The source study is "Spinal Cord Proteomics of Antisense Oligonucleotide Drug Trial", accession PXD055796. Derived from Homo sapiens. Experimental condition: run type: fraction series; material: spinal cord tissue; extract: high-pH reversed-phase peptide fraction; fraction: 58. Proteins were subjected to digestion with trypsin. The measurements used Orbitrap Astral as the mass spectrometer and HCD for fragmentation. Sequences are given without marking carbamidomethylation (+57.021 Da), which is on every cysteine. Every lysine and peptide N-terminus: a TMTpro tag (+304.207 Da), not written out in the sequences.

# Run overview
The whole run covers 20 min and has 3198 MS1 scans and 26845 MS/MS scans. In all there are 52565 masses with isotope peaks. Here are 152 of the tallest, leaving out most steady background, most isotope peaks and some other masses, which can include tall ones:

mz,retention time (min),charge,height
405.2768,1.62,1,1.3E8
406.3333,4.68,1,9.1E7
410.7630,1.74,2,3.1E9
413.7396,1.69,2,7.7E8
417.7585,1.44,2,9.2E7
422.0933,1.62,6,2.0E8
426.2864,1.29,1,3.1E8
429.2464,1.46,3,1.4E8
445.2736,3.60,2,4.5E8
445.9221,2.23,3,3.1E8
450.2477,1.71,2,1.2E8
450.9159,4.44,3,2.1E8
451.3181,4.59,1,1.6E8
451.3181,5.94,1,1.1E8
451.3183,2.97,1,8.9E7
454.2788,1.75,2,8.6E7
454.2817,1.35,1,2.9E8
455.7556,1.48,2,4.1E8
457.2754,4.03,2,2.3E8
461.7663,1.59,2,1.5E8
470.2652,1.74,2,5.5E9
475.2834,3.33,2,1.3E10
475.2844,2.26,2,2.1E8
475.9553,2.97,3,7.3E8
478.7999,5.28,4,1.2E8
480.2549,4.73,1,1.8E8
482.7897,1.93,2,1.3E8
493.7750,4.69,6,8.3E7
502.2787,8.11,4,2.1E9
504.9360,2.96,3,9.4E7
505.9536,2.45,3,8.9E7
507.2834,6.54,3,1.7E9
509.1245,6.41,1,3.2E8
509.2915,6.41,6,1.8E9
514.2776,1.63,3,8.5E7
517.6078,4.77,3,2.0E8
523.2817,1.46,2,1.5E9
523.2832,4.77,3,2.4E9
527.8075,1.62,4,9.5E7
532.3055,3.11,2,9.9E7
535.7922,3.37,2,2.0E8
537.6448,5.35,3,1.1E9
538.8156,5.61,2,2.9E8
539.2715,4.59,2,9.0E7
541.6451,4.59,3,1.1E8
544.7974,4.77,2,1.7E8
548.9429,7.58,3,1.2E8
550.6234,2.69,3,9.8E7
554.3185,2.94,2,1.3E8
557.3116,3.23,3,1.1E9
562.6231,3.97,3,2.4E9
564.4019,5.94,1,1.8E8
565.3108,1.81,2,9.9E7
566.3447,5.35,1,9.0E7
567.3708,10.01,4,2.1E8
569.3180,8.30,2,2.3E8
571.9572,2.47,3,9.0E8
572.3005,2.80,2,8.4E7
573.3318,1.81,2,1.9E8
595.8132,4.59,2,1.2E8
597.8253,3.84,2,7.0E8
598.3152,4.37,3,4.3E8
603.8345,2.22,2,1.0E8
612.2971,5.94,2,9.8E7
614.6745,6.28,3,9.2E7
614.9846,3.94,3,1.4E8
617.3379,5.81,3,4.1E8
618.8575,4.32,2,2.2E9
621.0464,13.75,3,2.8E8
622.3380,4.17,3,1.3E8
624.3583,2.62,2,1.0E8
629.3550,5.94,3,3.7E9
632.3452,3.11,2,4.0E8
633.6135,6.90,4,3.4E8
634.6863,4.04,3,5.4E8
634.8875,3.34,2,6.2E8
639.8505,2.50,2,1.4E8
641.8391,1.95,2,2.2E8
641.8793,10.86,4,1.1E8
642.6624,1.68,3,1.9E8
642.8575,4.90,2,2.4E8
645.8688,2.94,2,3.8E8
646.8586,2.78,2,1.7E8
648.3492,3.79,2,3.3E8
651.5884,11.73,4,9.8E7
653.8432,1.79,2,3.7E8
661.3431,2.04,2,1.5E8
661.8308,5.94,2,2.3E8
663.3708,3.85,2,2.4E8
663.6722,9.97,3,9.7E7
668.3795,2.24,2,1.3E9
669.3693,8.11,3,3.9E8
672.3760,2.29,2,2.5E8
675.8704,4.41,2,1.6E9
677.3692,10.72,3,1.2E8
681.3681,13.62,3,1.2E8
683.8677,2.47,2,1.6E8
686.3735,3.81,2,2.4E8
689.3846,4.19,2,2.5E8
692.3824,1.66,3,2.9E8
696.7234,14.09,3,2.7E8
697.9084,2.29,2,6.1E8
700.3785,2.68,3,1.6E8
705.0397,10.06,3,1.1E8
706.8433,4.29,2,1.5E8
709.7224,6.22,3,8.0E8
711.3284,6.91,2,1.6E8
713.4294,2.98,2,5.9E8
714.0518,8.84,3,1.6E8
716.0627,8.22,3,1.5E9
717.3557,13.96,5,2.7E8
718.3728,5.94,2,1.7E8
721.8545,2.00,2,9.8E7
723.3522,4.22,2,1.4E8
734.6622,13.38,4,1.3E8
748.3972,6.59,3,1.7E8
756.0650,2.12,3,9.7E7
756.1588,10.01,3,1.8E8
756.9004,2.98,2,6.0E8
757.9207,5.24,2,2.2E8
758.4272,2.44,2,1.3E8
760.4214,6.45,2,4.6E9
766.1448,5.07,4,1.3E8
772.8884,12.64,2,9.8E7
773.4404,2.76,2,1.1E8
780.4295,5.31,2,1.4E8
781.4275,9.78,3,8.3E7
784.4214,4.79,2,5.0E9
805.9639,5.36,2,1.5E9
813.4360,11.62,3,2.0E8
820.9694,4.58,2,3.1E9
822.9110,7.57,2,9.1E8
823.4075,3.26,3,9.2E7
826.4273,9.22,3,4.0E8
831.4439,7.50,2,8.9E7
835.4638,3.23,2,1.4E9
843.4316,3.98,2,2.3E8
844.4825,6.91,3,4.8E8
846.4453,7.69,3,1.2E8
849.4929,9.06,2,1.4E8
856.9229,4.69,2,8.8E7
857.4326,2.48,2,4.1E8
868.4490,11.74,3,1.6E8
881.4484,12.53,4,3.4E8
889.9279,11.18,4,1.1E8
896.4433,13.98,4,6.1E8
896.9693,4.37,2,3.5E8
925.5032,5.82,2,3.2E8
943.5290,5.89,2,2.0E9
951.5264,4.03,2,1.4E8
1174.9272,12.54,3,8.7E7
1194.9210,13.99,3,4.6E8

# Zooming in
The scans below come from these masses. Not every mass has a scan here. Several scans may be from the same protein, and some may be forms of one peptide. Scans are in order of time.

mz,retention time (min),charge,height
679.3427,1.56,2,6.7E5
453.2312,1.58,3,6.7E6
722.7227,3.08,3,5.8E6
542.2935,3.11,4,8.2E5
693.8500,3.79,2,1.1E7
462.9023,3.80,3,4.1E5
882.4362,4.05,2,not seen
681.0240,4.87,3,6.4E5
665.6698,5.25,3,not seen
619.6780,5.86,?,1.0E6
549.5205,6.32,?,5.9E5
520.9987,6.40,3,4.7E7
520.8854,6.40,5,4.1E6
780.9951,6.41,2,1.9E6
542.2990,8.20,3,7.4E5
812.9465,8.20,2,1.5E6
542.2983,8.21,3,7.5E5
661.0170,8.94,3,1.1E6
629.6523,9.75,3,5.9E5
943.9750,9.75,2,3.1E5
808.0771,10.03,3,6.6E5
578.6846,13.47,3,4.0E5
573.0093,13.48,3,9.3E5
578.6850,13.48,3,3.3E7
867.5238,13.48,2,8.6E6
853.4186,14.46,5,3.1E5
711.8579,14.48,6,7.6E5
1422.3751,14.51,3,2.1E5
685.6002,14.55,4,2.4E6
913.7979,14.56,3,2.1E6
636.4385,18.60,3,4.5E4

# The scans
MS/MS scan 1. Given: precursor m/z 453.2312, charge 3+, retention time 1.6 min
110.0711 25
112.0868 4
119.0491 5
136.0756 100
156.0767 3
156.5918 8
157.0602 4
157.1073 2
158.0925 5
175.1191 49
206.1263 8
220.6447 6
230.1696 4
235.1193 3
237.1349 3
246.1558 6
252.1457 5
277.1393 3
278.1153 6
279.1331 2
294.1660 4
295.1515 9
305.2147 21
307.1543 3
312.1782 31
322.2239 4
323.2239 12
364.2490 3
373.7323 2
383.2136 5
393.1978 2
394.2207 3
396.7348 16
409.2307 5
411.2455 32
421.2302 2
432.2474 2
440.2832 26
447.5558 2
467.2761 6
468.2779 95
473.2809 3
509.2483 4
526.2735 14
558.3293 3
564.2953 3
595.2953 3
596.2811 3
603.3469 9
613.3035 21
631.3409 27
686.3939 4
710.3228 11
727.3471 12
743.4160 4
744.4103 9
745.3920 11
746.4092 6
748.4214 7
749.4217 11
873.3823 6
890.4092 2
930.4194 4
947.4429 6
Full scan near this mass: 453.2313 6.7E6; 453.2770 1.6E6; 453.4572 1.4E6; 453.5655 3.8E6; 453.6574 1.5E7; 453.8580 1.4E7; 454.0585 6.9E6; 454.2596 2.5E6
Likeliest peptide: YYNSDVHR (99%)
Source protein: Spermidine synthase (SRM, P19623)
Explained peaks: 110.0711 (imm H); 112.0868 (imm R-NH3); 136.0756 (imm Y); 156.5918 (y2 2+); 157.1073 (y1-H2O); 158.0925 (y1-NH3); 175.1191 (y1); 206.1263 (y3 2+); 237.1349 (internal VH); 278.1153 (internal YN); 294.1660 (y2-H2O); 295.1515 (y2-NH3); 305.2147 (intact tag); 307.1543 (y5 2+); 312.1782 (y2); 394.2207 (y3-NH3); 411.2455 (y3); 440.2832 (a1); 447.5558 (precursor-NH3 3+); 468.2779 (b1); 509.2483 (y4-NH3); 526.2735 (y4); 595.2953 (y5-H2O); 596.2811 (y5-NH3); 603.3469 (a2); 613.3035 (y5); 631.3409 (b2); 710.3228 (y6-NH3); 727.3471 (y6); 873.3823 (y7-NH3); 890.4092 (y7); 930.4194 (b5-NH3); 947.4429 (b5)

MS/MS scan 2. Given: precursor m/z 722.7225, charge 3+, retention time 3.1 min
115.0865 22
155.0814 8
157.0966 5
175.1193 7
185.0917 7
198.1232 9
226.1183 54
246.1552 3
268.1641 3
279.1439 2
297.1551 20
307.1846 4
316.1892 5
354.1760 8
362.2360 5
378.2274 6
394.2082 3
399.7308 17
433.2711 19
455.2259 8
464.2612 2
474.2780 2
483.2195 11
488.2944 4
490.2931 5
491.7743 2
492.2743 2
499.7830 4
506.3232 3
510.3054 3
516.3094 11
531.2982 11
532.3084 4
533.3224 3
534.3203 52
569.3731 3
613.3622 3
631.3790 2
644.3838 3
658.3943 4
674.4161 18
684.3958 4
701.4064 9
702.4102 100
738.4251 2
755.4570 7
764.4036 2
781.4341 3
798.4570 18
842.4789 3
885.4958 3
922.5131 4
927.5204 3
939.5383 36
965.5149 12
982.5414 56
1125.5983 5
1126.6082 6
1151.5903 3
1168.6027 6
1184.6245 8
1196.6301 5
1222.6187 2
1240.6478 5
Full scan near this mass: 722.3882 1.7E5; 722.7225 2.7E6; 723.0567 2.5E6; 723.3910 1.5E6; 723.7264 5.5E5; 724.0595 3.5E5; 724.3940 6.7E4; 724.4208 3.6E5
Likeliest peptide: GATPAPQAGEPSPGLGAR[+0.9840]AR (90%)
Source protein: Reticulon-1 (RTN1, Q16799)
Explained peaks: 155.0814 (internal PG); 157.0966 (internal PS-CO); 175.1193 (y1); 185.0917 (internal PS); 198.1232 (internal PQ-CO); 226.1183 (internal PQ); 246.1552 (y2); 268.1641 (internal PGL); 297.1551 (internal APQ); 354.1760 (internal PQAG); 362.2360 (b1); 394.2082 (internal PAPQ); 399.7308 (y8 2+); 433.2711 (b2); 474.2780 (y4); 483.2195 (internal PQAGE); 491.7743 (y10 2+); 492.2743 (y10 2+ iso1); 506.3232 (a3); 516.3094 (b3-H2O); 531.2982 (y5); 534.3203 (b3); 613.3622 (b4-H2O); 631.3790 (b4); 644.3838 (y6); 674.4161 (a5); 684.3958 (b5-H2O); 701.4064 (y7); 702.4102 (b5); 781.4341 (y8-NH3); 798.4570 (y8); 885.4958 (y9); 927.5204 (b7); 965.5149 (y10-NH3); 982.5414 (y10); 1151.5903 (y12-NH3); 1168.6027 (y12); 1184.6245 (b10); 1222.6187 (y13-NH3)

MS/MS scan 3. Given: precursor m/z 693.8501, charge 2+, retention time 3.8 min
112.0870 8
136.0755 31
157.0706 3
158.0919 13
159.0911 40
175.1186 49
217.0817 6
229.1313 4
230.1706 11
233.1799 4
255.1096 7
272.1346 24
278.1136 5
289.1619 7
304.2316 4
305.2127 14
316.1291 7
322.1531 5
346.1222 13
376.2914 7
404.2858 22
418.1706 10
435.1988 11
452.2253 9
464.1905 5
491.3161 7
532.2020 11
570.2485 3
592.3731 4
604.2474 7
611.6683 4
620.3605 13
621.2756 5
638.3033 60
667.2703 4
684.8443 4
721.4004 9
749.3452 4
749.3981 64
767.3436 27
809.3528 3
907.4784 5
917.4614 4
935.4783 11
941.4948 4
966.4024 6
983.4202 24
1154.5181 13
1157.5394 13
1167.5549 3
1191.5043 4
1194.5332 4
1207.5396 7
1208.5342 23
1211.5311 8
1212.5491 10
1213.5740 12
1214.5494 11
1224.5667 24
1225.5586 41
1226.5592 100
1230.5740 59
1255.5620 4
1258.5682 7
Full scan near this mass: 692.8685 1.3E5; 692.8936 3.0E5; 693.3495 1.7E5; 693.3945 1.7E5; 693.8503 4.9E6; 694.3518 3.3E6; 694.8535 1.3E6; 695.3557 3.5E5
Likeliest peptide: VSEEWYNR (99%)
Source protein: Collagen alpha-1(XIV) chain (COL14A1, Q05707)
Explained peaks: 112.0870 (imm R-NH3); 136.0755 (imm Y); 158.0919 (y1-NH3); 159.0911 (imm W); 175.1186 (y1); 217.0817 (internal SE); 272.1346 (y2-NH3); 278.1136 (internal YN); 289.1619 (y2); 305.2127 (intact tag); 316.1291 (internal EW); 346.1222 (internal SEE); 376.2914 (a1); 404.2858 (b1); 435.1988 (y3-NH3); 452.2253 (y3); 464.1905 (internal WYN); 491.3161 (b2); 532.2020 (internal SEEW); 620.3605 (b3); 621.2756 (y4-NH3); 638.3033 (y4); 684.8443 (precursor-H2O 2+); 721.4004 (a4); 749.3981 (b4); 767.3436 (y5); 907.4784 (a5); 917.4614 (b5-H2O); 935.4783 (b5); 966.4024 (y7-NH3); 983.4202 (y7)

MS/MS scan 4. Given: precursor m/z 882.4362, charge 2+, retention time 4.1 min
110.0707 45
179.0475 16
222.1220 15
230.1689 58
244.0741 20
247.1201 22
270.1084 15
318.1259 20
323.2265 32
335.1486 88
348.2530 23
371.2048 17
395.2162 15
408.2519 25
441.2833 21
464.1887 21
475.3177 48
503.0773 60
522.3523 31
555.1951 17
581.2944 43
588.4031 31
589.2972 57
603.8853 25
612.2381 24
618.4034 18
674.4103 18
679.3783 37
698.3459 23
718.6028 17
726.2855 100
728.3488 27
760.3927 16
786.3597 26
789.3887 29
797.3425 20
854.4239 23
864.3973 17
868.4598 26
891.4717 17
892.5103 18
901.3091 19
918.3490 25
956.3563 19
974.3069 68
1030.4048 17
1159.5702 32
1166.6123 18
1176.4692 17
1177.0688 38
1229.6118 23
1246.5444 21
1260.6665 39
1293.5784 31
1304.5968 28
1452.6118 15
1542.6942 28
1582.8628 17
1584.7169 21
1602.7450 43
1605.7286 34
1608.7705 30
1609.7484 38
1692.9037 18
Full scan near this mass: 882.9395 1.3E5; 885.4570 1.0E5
Likeliest peptide: AVITPHDFDECR (90%)
Source protein: Ceramide transfer protein (CERT1, Q9Y5P4)
Explained peaks: 110.0707 (imm H); 318.1259 (y2-NH3); 335.1486 (y2); 348.2530 (a1); 464.1887 (y3); 475.3177 (b2); 588.4031 (b3); 612.2381 (internal PHDFD); 726.2855 (y5); 1176.4692 (y9)

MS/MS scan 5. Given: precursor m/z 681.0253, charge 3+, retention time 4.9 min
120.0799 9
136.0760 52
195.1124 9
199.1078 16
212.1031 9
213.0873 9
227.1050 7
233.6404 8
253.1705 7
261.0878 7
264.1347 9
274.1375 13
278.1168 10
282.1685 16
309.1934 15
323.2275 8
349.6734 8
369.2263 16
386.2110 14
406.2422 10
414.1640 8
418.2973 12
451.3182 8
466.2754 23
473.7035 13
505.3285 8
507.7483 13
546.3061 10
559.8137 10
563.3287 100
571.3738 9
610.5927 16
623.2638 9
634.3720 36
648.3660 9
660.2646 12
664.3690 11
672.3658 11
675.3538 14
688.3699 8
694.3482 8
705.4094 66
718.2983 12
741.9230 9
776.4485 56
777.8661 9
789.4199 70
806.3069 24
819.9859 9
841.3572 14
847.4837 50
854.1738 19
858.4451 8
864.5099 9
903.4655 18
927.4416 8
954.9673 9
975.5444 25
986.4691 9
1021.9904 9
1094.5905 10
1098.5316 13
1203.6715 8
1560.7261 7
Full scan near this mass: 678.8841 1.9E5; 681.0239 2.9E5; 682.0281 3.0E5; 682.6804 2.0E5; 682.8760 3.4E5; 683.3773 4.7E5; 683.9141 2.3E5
Likeliest peptide: ISEAAAQYNPEPPPPR (99%)
Source protein: Calpain small subunit 1 (CAPNS1, P04632)
Explained peaks: 136.0760 (imm Y); 195.1124 (internal PP); 212.1031 (internal NP); 233.6404 (y4 2+); 282.1685 (y5 2+); 369.2263 (y3); 386.2110 (y7-H2O 2+); 418.2973 (b1); 466.2754 (y4); 505.3285 (b2); 546.3061 (y5-NH3); 563.3287 (y5); 634.3720 (b3); 675.3538 (precursor-NH3 3+); 705.4094 (b4); 776.4485 (b5); 789.4199 (y7); 847.4837 (b6); 903.4655 (y8); 975.5444 (b7)

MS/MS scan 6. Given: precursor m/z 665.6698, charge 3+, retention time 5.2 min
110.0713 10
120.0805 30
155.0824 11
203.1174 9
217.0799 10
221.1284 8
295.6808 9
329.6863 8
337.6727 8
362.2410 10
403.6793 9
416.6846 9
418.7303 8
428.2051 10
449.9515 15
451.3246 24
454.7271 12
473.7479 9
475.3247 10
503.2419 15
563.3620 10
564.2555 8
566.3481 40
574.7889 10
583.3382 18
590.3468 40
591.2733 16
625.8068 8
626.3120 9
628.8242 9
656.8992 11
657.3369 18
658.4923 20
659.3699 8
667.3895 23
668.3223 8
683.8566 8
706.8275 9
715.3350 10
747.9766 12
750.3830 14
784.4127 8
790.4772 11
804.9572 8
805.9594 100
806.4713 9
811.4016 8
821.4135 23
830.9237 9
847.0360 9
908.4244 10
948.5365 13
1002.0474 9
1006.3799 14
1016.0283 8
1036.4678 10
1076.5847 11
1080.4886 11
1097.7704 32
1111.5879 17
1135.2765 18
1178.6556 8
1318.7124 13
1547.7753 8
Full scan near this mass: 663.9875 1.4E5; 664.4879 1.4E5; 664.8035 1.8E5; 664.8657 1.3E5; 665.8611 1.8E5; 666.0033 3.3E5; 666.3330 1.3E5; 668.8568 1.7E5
Likeliest peptide: GIDCASGDTFTDK (99%)
Source protein: Elongation factor G, mitochondrial (GFM1, Q96RP9)
Explained peaks: 120.0805 (imm F); 362.2410 (b1); 451.3246 (y1); 475.3247 (b2); 566.3481 (y2); 590.3468 (b3); 667.3895 (y3); 750.3830 (b4); 821.4135 (b5); 1080.4886 (b8)

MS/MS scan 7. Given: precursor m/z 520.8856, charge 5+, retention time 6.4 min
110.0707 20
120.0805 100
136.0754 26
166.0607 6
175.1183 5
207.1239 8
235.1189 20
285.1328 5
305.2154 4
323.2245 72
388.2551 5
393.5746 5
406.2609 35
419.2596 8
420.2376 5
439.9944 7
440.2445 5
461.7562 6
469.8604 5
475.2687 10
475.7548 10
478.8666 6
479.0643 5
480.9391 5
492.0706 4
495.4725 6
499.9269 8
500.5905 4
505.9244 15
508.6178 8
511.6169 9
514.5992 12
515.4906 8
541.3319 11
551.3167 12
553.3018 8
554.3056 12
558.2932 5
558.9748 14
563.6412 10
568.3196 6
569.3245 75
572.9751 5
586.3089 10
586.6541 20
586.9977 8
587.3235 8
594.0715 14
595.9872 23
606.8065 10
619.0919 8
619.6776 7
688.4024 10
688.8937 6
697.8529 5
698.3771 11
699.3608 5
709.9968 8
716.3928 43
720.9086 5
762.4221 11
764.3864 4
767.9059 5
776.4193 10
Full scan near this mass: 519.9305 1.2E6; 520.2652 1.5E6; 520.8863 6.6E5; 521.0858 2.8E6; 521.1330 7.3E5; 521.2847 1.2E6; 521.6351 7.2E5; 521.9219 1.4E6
Likeliest peptide: no confident match

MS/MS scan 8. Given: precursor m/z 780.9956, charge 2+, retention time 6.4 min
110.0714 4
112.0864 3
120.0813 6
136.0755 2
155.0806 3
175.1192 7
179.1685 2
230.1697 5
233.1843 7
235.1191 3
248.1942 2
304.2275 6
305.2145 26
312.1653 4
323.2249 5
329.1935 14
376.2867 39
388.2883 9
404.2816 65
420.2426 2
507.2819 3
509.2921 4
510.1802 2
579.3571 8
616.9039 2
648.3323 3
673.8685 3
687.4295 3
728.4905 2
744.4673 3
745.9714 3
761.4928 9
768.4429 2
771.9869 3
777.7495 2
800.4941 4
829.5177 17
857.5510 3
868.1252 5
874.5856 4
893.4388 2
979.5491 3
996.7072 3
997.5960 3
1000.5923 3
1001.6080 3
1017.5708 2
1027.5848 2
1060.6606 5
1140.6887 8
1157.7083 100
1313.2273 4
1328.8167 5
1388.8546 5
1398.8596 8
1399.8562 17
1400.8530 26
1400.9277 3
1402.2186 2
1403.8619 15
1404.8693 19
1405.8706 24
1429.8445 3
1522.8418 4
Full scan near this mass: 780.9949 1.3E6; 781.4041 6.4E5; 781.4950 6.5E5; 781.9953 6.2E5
Likeliest peptide: VPWLKPGR (99%)
Source protein: Isoform 3 of Myelin basic protein (MBP, P02686-3)
Explained peaks: 112.0864 (imm R-NH3); 155.0806 (internal PG); 175.1192 (y1); 305.2145 (intact tag); 312.1653 (y3-NH3); 329.1935 (y3); 376.2867 (a1); 404.2816 (b1); 579.3571 (y7 2+); 616.9039 (b5 2+); 744.4673 (y4-NH3); 761.4928 (y4); 771.9869 (precursor-H2O 2+); 800.4941 (b4); 857.5510 (y5-NH3); 874.5856 (y5); 1060.6606 (y6); 1140.6887 (y7-NH3); 1157.7083 (y7)

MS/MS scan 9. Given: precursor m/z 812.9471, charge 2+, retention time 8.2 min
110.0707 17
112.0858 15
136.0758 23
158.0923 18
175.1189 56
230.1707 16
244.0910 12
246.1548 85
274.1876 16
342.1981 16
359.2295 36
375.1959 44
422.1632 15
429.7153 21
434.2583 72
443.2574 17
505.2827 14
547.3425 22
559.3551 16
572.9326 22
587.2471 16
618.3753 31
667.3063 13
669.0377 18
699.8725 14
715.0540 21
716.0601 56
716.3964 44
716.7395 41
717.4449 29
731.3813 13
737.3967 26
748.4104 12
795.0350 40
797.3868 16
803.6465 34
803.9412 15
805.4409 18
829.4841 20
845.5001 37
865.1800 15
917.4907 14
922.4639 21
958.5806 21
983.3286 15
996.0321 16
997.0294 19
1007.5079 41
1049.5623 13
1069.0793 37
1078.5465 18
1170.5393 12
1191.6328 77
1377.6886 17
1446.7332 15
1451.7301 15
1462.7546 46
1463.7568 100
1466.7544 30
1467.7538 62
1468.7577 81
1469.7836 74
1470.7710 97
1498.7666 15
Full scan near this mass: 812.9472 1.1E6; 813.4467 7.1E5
Likeliest peptide: ELAVQIYEEAR (99%)
Source protein: ATP-dependent RNA helicase DDX3X (DDX3X, O00571) (or a close relative)
Explained peaks: 112.0858 (imm R-NH3); 136.0758 (imm Y); 158.0923 (y1-NH3); 175.1189 (y1); 246.1548 (y2); 375.1959 (y3); 434.2583 (b1); 547.3425 (b2); 618.3753 (b3); 667.3063 (y5); 717.4449 (b4); 803.9412 (precursor-H2O 2+); 845.5001 (b5); 958.5806 (b6); 1007.5079 (y8); 1078.5465 (y9); 1191.6328 (y10)

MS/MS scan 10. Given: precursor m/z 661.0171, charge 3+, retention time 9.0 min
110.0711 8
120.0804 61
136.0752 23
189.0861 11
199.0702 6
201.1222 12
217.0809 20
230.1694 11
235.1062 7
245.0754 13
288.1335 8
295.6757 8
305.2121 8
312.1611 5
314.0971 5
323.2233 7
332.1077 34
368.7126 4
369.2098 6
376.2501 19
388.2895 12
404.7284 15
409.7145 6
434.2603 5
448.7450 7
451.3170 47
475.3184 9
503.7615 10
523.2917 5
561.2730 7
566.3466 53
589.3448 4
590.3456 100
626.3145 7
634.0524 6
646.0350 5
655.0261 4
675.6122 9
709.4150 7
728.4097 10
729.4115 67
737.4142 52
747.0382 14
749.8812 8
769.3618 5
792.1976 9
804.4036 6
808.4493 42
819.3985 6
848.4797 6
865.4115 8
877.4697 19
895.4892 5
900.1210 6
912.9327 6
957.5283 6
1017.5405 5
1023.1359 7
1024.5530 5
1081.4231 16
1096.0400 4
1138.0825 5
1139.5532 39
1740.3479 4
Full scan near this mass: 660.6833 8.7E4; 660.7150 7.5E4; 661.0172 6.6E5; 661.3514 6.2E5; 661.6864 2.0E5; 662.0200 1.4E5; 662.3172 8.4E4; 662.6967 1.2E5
Likeliest peptide: AVDFASEDIYDK (99%)
Source protein: Very-long-chain 3-oxoacyl-CoA reductase (HSD17B12, Q53GQ0)
Explained peaks: 120.0804 (imm F); 136.0752 (imm Y); 189.0861 (internal SE-CO); 199.0702 (internal SE-H2O); 217.0809 (internal SE); 245.0754 (internal ED); 305.2121 (intact tag); 314.0971 (internal SED-H2O); 332.1077 (internal SED); 376.2501 (b1); 451.3170 (y1); 475.3184 (b2); 566.3466 (y2); 590.3456 (b3); 709.4150 (a4); 729.4115 (y3); 737.4142 (b4); 808.4493 (b5); 877.4697 (b6-H2O); 895.4892 (b6); 957.5283 (y5); 1139.5532 (b8)

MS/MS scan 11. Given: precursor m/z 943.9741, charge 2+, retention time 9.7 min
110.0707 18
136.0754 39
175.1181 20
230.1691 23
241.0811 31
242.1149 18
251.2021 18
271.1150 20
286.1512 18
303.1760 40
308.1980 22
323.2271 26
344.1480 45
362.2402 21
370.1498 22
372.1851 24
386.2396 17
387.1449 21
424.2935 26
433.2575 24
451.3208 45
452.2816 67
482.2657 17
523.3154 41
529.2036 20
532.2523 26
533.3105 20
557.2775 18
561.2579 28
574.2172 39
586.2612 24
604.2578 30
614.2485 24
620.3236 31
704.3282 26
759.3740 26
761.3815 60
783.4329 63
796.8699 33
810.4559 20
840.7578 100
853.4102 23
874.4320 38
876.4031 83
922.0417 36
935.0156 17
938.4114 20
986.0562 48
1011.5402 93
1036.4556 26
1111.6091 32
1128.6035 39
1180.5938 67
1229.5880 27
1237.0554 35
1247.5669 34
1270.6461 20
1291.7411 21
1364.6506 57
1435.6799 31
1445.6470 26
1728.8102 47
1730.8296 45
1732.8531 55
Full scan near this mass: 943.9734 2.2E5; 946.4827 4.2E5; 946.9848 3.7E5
Likeliest peptide: FAPYIDDLSEEQR (99%)
Source protein: Reticulon-1 (RTN1, Q16799)
Explained peaks: 136.0754 (imm Y); 175.1181 (y1); 286.1512 (y2-NH3); 303.1760 (y2); 372.1851 (y6-H2O 2+); 424.2935 (a1); 452.2816 (b1); 523.3154 (b2); 561.2579 (y4); 604.2578 (internal PYIDD); 761.3815 (y6); 783.4329 (b4); 876.4031 (y7); 1011.5402 (b6); 1364.6506 (y11); 1435.6799 (y12)

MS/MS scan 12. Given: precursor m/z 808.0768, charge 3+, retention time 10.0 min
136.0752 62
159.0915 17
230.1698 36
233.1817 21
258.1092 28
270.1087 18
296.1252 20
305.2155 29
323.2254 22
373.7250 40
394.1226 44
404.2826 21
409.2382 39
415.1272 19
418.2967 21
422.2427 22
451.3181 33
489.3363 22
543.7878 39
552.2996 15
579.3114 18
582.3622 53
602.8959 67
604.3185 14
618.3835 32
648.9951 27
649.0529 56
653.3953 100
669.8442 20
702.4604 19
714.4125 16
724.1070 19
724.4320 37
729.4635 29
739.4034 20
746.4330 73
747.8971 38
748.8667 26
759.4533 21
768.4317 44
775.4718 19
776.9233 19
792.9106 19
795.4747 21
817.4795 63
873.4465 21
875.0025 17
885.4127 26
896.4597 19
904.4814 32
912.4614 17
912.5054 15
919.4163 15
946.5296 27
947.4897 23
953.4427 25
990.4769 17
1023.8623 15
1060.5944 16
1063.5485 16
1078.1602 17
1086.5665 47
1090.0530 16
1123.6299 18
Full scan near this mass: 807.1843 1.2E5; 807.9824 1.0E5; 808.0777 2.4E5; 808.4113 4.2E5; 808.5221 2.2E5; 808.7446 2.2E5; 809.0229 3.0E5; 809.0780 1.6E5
Likeliest peptide: LAEQAER[+0.9840]YDDMAAAMK (90%)
Source protein: 14-3-3 protein gamma (YWHAG, P61981) (or a close relative)
Explained peaks: 136.0752 (imm Y); 305.2155 (intact tag); 394.1226 (internal YDD); 418.2967 (b1); 451.3181 (y1); 489.3363 (b2); 543.7878 (b7-NH3 2+); 552.2996 (b7 2+); 582.3622 (y2); 618.3835 (b3); 653.3953 (y3); 724.4320 (y4); 746.4330 (b4); 748.8667 (b10 2+); 795.4747 (y5); 817.4795 (b5); 885.4127 (b13 2+); 946.5296 (b6); 1086.5665 (b7-NH3)

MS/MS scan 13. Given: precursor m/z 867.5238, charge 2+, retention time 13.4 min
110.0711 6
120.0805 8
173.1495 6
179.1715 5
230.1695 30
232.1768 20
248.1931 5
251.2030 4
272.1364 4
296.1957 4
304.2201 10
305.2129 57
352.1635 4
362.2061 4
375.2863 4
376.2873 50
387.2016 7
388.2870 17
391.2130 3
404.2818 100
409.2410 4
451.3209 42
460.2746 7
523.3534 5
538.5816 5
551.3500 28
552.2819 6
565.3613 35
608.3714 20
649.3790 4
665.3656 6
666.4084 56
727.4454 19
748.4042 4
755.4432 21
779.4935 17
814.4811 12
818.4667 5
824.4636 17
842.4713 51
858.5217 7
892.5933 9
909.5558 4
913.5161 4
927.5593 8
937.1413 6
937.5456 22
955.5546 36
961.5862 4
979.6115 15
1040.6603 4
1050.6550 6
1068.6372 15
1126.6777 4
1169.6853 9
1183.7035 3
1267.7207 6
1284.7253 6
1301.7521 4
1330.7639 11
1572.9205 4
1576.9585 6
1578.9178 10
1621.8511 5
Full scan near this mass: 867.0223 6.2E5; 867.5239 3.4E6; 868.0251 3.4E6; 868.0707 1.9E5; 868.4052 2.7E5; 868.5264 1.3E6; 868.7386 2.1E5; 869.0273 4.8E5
Likeliest peptide: VFGFSLITNK (99%)
Source protein: Purine nucleoside phosphorylase (PNP, P00491)
Explained peaks: 120.0805 (imm F); 305.2129 (intact tag); 352.1635 (internal FGF); 376.2873 (a1); 404.2818 (b1); 451.3209 (y1); 523.3534 (a2); 551.3500 (b2); 565.3613 (y2); 608.3714 (b3); 649.3790 (y3-NH3); 666.4084 (y3); 727.4454 (a4); 755.4432 (b4); 779.4935 (y4); 814.4811 (a5); 824.4636 (b5-H2O); 842.4713 (b5); 858.5217 (precursor-H2O 2+); 927.5593 (a6); 937.5456 (b6-H2O); 955.5546 (b6); 979.6115 (y6); 1068.6372 (b7); 1126.6777 (y7); 1169.6853 (b8); 1183.7035 (y8); 1330.7639 (y9)

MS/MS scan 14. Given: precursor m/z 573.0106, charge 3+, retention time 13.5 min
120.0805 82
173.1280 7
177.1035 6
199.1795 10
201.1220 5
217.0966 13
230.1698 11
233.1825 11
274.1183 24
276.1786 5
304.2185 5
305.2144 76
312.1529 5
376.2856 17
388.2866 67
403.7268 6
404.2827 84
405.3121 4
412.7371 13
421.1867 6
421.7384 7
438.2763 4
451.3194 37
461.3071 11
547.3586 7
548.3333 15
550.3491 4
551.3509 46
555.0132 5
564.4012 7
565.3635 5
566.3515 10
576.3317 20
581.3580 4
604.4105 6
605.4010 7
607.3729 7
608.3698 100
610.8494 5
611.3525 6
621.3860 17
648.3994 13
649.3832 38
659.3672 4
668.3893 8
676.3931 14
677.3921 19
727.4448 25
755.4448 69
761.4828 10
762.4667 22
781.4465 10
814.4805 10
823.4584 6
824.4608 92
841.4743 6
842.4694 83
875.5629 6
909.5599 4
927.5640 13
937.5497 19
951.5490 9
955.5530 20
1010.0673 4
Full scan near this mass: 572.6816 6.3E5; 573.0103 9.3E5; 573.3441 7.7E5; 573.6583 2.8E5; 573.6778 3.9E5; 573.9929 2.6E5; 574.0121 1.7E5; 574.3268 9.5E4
Relative to scan 13, this peptide measures about 17.02 Da lighter. The peaks in common include scan 13's b1, b2, b3, b4, b5, b6 and y1. Shifted by that mass: that scan's y2 to 548.3333, y3 to 649.3832, y4 to 762.4667.
Likeliest peptide: VFGFSLITN[-17.0265]K (70%)
Source protein: Purine nucleoside phosphorylase (PNP, P00491), if the peptide is right
Explained peaks: 120.0805 (imm F); 173.1280 (internal SL-CO); 201.1220 (internal SL); 305.2144 (intact tag); 312.1529 (internal ITN[-17.0265]); 376.2856 (a1); 404.2827 (b1); 438.2763 (y5 2+); 451.3194 (y1); 548.3333 (y2); 551.3509 (b2); 608.3698 (b3); 649.3832 (y3); 727.4448 (a4); 755.4448 (b4); 762.4667 (y4); 814.4805 (a5); 824.4608 (b5-H2O); 842.4694 (b5); 875.5629 (y5); 927.5640 (a6); 937.5497 (b6-H2O); 955.5530 (b6)

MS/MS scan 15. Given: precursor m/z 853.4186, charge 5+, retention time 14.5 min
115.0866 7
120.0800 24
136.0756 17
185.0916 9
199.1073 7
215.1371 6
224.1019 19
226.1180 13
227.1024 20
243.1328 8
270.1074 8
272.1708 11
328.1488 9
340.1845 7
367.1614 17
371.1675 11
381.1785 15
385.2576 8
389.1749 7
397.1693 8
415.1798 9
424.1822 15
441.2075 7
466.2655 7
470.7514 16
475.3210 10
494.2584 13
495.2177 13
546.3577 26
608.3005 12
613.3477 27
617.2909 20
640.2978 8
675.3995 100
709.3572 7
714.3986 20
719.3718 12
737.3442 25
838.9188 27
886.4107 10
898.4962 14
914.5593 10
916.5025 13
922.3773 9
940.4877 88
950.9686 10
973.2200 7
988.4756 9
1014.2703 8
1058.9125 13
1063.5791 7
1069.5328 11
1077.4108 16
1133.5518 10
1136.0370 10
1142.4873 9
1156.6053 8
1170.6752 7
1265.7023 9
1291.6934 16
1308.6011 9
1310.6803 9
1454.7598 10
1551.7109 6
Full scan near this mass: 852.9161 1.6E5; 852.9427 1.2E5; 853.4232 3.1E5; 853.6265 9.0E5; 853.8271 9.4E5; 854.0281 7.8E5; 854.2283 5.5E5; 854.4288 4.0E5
Likeliest peptide: GLAEPGSFLDYPSTEPQPGPELPPGDGALEPETPMLPR (90%)
Source protein: Reticulon-1 (RTN1, Q16799)
Explained peaks: 120.0800 (imm F); 136.0756 (imm Y); 185.0916 (internal PS); 199.1073 (internal TP); 215.1371 (internal EL-CO); 226.1180 (internal PQ); 227.1024 (internal EP); 243.1328 (internal EL); 270.1074 (internal PGD); 272.1708 (y2); 328.1488 (internal TEP); 340.1845 (internal PEL); 367.1614 (internal PPGD); 381.1785 (internal PGPE); 385.2576 (y3); 415.1798 (internal PSTE); 424.1822 (internal PPGDG); 470.7514 (y8 2+); 475.3210 (b2); 494.2584 (internal PGPEL); 495.2177 (internal PPGDGA); 546.3577 (b3); 613.3477 (y5); 617.2909 (internal PGSFLD); 640.2978 (internal PSTEPQ); 675.3995 (b4); 714.3986 (y6); 838.9188 (y16 2+); 898.4962 (b7-H2O); 916.5025 (b7); 940.4877 (y8); 950.9686 (y18-H2O 2+); 1063.5791 (b8); 1069.5328 (y9); 1291.6934 (b10); 1310.6803 (y12); 1454.7598 (b11)

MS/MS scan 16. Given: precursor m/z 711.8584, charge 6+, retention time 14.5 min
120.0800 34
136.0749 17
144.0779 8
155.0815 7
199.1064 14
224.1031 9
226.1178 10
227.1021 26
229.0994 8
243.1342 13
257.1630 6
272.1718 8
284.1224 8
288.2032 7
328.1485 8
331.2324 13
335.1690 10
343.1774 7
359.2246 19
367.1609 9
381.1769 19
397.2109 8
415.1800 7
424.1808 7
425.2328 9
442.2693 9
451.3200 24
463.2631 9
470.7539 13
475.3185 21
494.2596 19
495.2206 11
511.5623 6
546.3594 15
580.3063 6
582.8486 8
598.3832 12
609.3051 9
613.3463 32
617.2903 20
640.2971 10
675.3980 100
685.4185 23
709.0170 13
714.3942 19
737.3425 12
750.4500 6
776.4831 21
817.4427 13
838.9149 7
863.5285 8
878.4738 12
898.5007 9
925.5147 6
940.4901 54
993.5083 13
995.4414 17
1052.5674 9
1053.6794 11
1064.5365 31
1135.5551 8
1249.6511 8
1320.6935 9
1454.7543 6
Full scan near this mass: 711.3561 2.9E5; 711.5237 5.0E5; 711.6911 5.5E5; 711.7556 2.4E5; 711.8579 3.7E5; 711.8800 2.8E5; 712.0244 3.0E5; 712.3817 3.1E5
Likeliest peptide: GLAEPGSFLDYPSTEPQPGPELPPGDGALEPETPMLPR picked at isotope +3 (60%)
Source protein: Reticulon-1 (RTN1, Q16799), if the peptide is right
Explained peaks: 120.0800 (imm F); 136.0749 (imm Y); 272.1718 (y2); 284.1224 (internal EPG); 328.1485 (internal TEP); 367.1609 (internal PPGD); 381.1769 (internal PGPE); 415.1800 (internal PSTE); 424.1808 (internal PPGDG); 470.7539 (y8 2+); 475.3185 (b2); 494.2596 (internal PGPEL); 495.2206 (internal PPGDGA); 546.3594 (b3); 613.3463 (y5); 617.2903 (internal PGSFLD); 675.3980 (b4); 714.3942 (y6); 838.9149 (y16 2+); 898.5007 (b7-H2O); 940.4901 (y8); 1454.7543 (b11)

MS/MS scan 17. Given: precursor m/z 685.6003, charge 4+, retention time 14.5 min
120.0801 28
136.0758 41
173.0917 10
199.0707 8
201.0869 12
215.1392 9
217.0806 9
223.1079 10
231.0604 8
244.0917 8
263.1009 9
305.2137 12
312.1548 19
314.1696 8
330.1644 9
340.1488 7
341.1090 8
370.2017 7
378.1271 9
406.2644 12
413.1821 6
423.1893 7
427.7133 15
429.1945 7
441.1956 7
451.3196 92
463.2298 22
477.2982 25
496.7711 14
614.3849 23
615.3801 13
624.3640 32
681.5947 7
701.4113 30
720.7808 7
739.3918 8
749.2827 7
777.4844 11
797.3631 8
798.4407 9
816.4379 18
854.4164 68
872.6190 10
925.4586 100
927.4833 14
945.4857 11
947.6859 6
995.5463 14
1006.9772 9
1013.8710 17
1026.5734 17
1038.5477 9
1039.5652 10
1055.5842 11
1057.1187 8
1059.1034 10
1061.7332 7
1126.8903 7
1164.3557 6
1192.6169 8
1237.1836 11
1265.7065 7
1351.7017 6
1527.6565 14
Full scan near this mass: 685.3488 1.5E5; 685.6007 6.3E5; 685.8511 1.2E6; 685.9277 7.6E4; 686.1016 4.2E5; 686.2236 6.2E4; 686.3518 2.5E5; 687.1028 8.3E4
Likeliest peptide: TAFDDAIAELDTLNEDSYK (99%)
Source protein: 14-3-3 protein gamma (YWHAG, P61981)
Explained peaks: 120.0801 (imm F); 136.0758 (imm Y); 173.0917 (internal AE-CO); 199.0707 (internal DT-H2O); 201.0869 (internal AE); 215.1392 (internal TL); 217.0806 (internal DT); 231.0604 (internal DD); 244.0917 (internal NE); 263.1009 (internal FD); 305.2137 (intact tag); 312.1548 (internal LDT-H2O); 314.1696 (internal IAE); 330.1644 (internal LDT); 378.1271 (internal FDD); 406.2644 (b1); 429.1945 (internal AELD); 451.3196 (y1); 477.2982 (b2); 614.3849 (y2); 624.3640 (b3); 701.4113 (y3); 739.3918 (b4); 798.4407 (y4-H2O); 816.4379 (y4); 854.4164 (b5); 925.4586 (b6); 927.4833 (y5-H2O); 945.4857 (y5); 1038.5477 (b7); 1351.7017 (b10)

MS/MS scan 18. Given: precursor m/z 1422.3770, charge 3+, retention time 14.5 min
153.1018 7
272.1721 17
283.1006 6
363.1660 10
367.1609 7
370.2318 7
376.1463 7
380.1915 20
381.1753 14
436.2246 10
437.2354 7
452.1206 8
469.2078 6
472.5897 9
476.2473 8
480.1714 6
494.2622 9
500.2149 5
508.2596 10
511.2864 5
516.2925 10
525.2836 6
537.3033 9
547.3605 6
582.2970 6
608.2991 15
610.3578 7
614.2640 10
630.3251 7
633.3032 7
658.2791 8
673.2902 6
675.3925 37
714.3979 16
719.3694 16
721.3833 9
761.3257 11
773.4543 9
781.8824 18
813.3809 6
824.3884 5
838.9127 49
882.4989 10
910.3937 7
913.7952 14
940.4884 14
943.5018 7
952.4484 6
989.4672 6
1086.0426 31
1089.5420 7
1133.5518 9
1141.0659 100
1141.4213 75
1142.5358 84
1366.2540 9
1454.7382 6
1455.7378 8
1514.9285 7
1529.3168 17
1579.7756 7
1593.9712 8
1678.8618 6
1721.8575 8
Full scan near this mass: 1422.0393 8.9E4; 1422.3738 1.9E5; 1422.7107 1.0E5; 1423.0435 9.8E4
Likeliest peptide: GLAEPGSFLDYPSTEPQPGPELPPGDGALEPETPMLPR picked at isotope +2 (60%)
Source protein: Reticulon-1 (RTN1, Q16799), if the peptide is right
Explained peaks: 272.1721 (y2); 367.1609 (internal PPGD); 376.1463 (internal DYP); 380.1915 (internal PQPG); 381.1753 (internal PGPE); 437.2354 (internal PELP); 516.2925 (y4); 675.3925 (b4); 714.3979 (y6); 781.8824 (y15-NH3 2+); 838.9127 (y16 2+); 940.4884 (y8); 1141.0659 (y22-NH3 2+); 1454.7382 (b11); 1455.7378 (b11 iso1); 1579.7756 (y15); 1721.8575 (b14-H2O)

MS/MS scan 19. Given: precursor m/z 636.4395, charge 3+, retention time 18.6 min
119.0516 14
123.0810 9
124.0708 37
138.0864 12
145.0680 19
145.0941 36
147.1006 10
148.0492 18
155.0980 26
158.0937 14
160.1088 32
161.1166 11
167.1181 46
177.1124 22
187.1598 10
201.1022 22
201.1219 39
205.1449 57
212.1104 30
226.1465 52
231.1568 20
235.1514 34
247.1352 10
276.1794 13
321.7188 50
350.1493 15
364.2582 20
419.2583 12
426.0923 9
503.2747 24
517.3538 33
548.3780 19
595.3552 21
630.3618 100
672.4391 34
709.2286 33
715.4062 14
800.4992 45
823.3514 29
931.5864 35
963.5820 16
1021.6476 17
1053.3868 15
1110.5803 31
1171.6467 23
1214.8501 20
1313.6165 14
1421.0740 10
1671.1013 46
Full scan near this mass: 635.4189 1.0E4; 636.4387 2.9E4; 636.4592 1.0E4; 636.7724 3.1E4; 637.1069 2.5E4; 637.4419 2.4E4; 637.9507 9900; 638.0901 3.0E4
Likeliest peptide: unassigned

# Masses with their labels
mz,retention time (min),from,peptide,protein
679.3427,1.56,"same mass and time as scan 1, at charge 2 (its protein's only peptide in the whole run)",YYNSDVHR,SRM (rests on one peptide)
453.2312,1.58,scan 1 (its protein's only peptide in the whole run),YYNSDVHR,SRM (rests on one peptide)
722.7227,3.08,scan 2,GATPAPQAGEPSPGLGAR[+0.9840]AR,RTN1
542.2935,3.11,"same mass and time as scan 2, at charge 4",GATPAPQAGEPSPGLGAR[+0.9840]AR,RTN1
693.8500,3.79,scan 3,VSEEWYNR,COL14A1
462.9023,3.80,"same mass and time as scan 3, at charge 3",VSEEWYNR,COL14A1
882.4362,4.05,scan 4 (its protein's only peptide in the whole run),AVITPHDFDECR,CERT1 (rests on one peptide)
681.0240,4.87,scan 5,ISEAAAQYNPEPPPPR,CAPNS1
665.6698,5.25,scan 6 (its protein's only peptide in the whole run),GIDCASGDTFTDK,GFM1 (rests on one peptide)
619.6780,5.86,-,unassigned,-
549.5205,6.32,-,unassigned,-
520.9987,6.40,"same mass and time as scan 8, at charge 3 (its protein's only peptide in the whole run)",VPWLKPGR,MBP (rests on one peptide)
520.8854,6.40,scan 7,unassigned,-
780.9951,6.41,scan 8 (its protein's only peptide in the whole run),VPWLKPGR,MBP (rests on one peptide)
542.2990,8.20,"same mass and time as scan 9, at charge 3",ELAVQIYEEAR,DDX3X (or a close relative)
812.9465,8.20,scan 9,ELAVQIYEEAR,DDX3X (or a close relative)
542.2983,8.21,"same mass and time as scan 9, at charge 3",ELAVQIYEEAR,DDX3X (or a close relative)
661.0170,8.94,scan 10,AVDFASEDIYDK,HSD17B12
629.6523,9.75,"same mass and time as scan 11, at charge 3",FAPYIDDLSEEQR,RTN1
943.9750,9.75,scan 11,FAPYIDDLSEEQR,RTN1
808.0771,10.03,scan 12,LAEQAER[+0.9840]YDDMAAAMK,YWHAG (or a close relative)
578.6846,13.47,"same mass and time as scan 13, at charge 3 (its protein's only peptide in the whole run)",VFGFSLITNK,PNP (rests on one peptide)
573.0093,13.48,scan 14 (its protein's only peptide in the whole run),VFGFSLITN[-17.0265]K (uncertain),"PNP, if the peptide is right (rests on one peptide)"
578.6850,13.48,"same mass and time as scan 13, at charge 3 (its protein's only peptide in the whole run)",VFGFSLITNK,PNP (rests on one peptide)
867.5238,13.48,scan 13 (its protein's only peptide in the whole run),VFGFSLITNK,PNP (rests on one peptide)
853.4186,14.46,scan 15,GLAEPGSFLDYPSTEPQPGPELPPGDGALEPETPMLPR,RTN1
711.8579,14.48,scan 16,GLAEPGSFLDYPSTEPQPGPELPPGDGALEPETPMLPR picked at isotope +3 (uncertain),"RTN1, if the peptide is right"
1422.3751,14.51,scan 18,GLAEPGSFLDYPSTEPQPGPELPPGDGALEPETPMLPR picked at isotope +2 (uncertain),"RTN1, if the peptide is right"
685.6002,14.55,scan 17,TAFDDAIAELDTLNEDSYK,YWHAG
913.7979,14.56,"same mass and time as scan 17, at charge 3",TAFDDAIAELDTLNEDSYK,YWHAG
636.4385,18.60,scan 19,unassigned,-

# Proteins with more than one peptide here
- Scans 2, 11 and 15: 3 peptides of Reticulon-1 (RTN1, Q16799). These scans cover residues 37-56, 260-272 and 515-552 of its 776 residues. Scans 16 and 18 may belong here too.
- Scans 12 and 17: 2 peptides of 14-3-3 protein gamma (YWHAG, P61981). These scans cover residues 13-28 and 199-217 of its 247 residues. 1 of the peptides could also come from a close relative.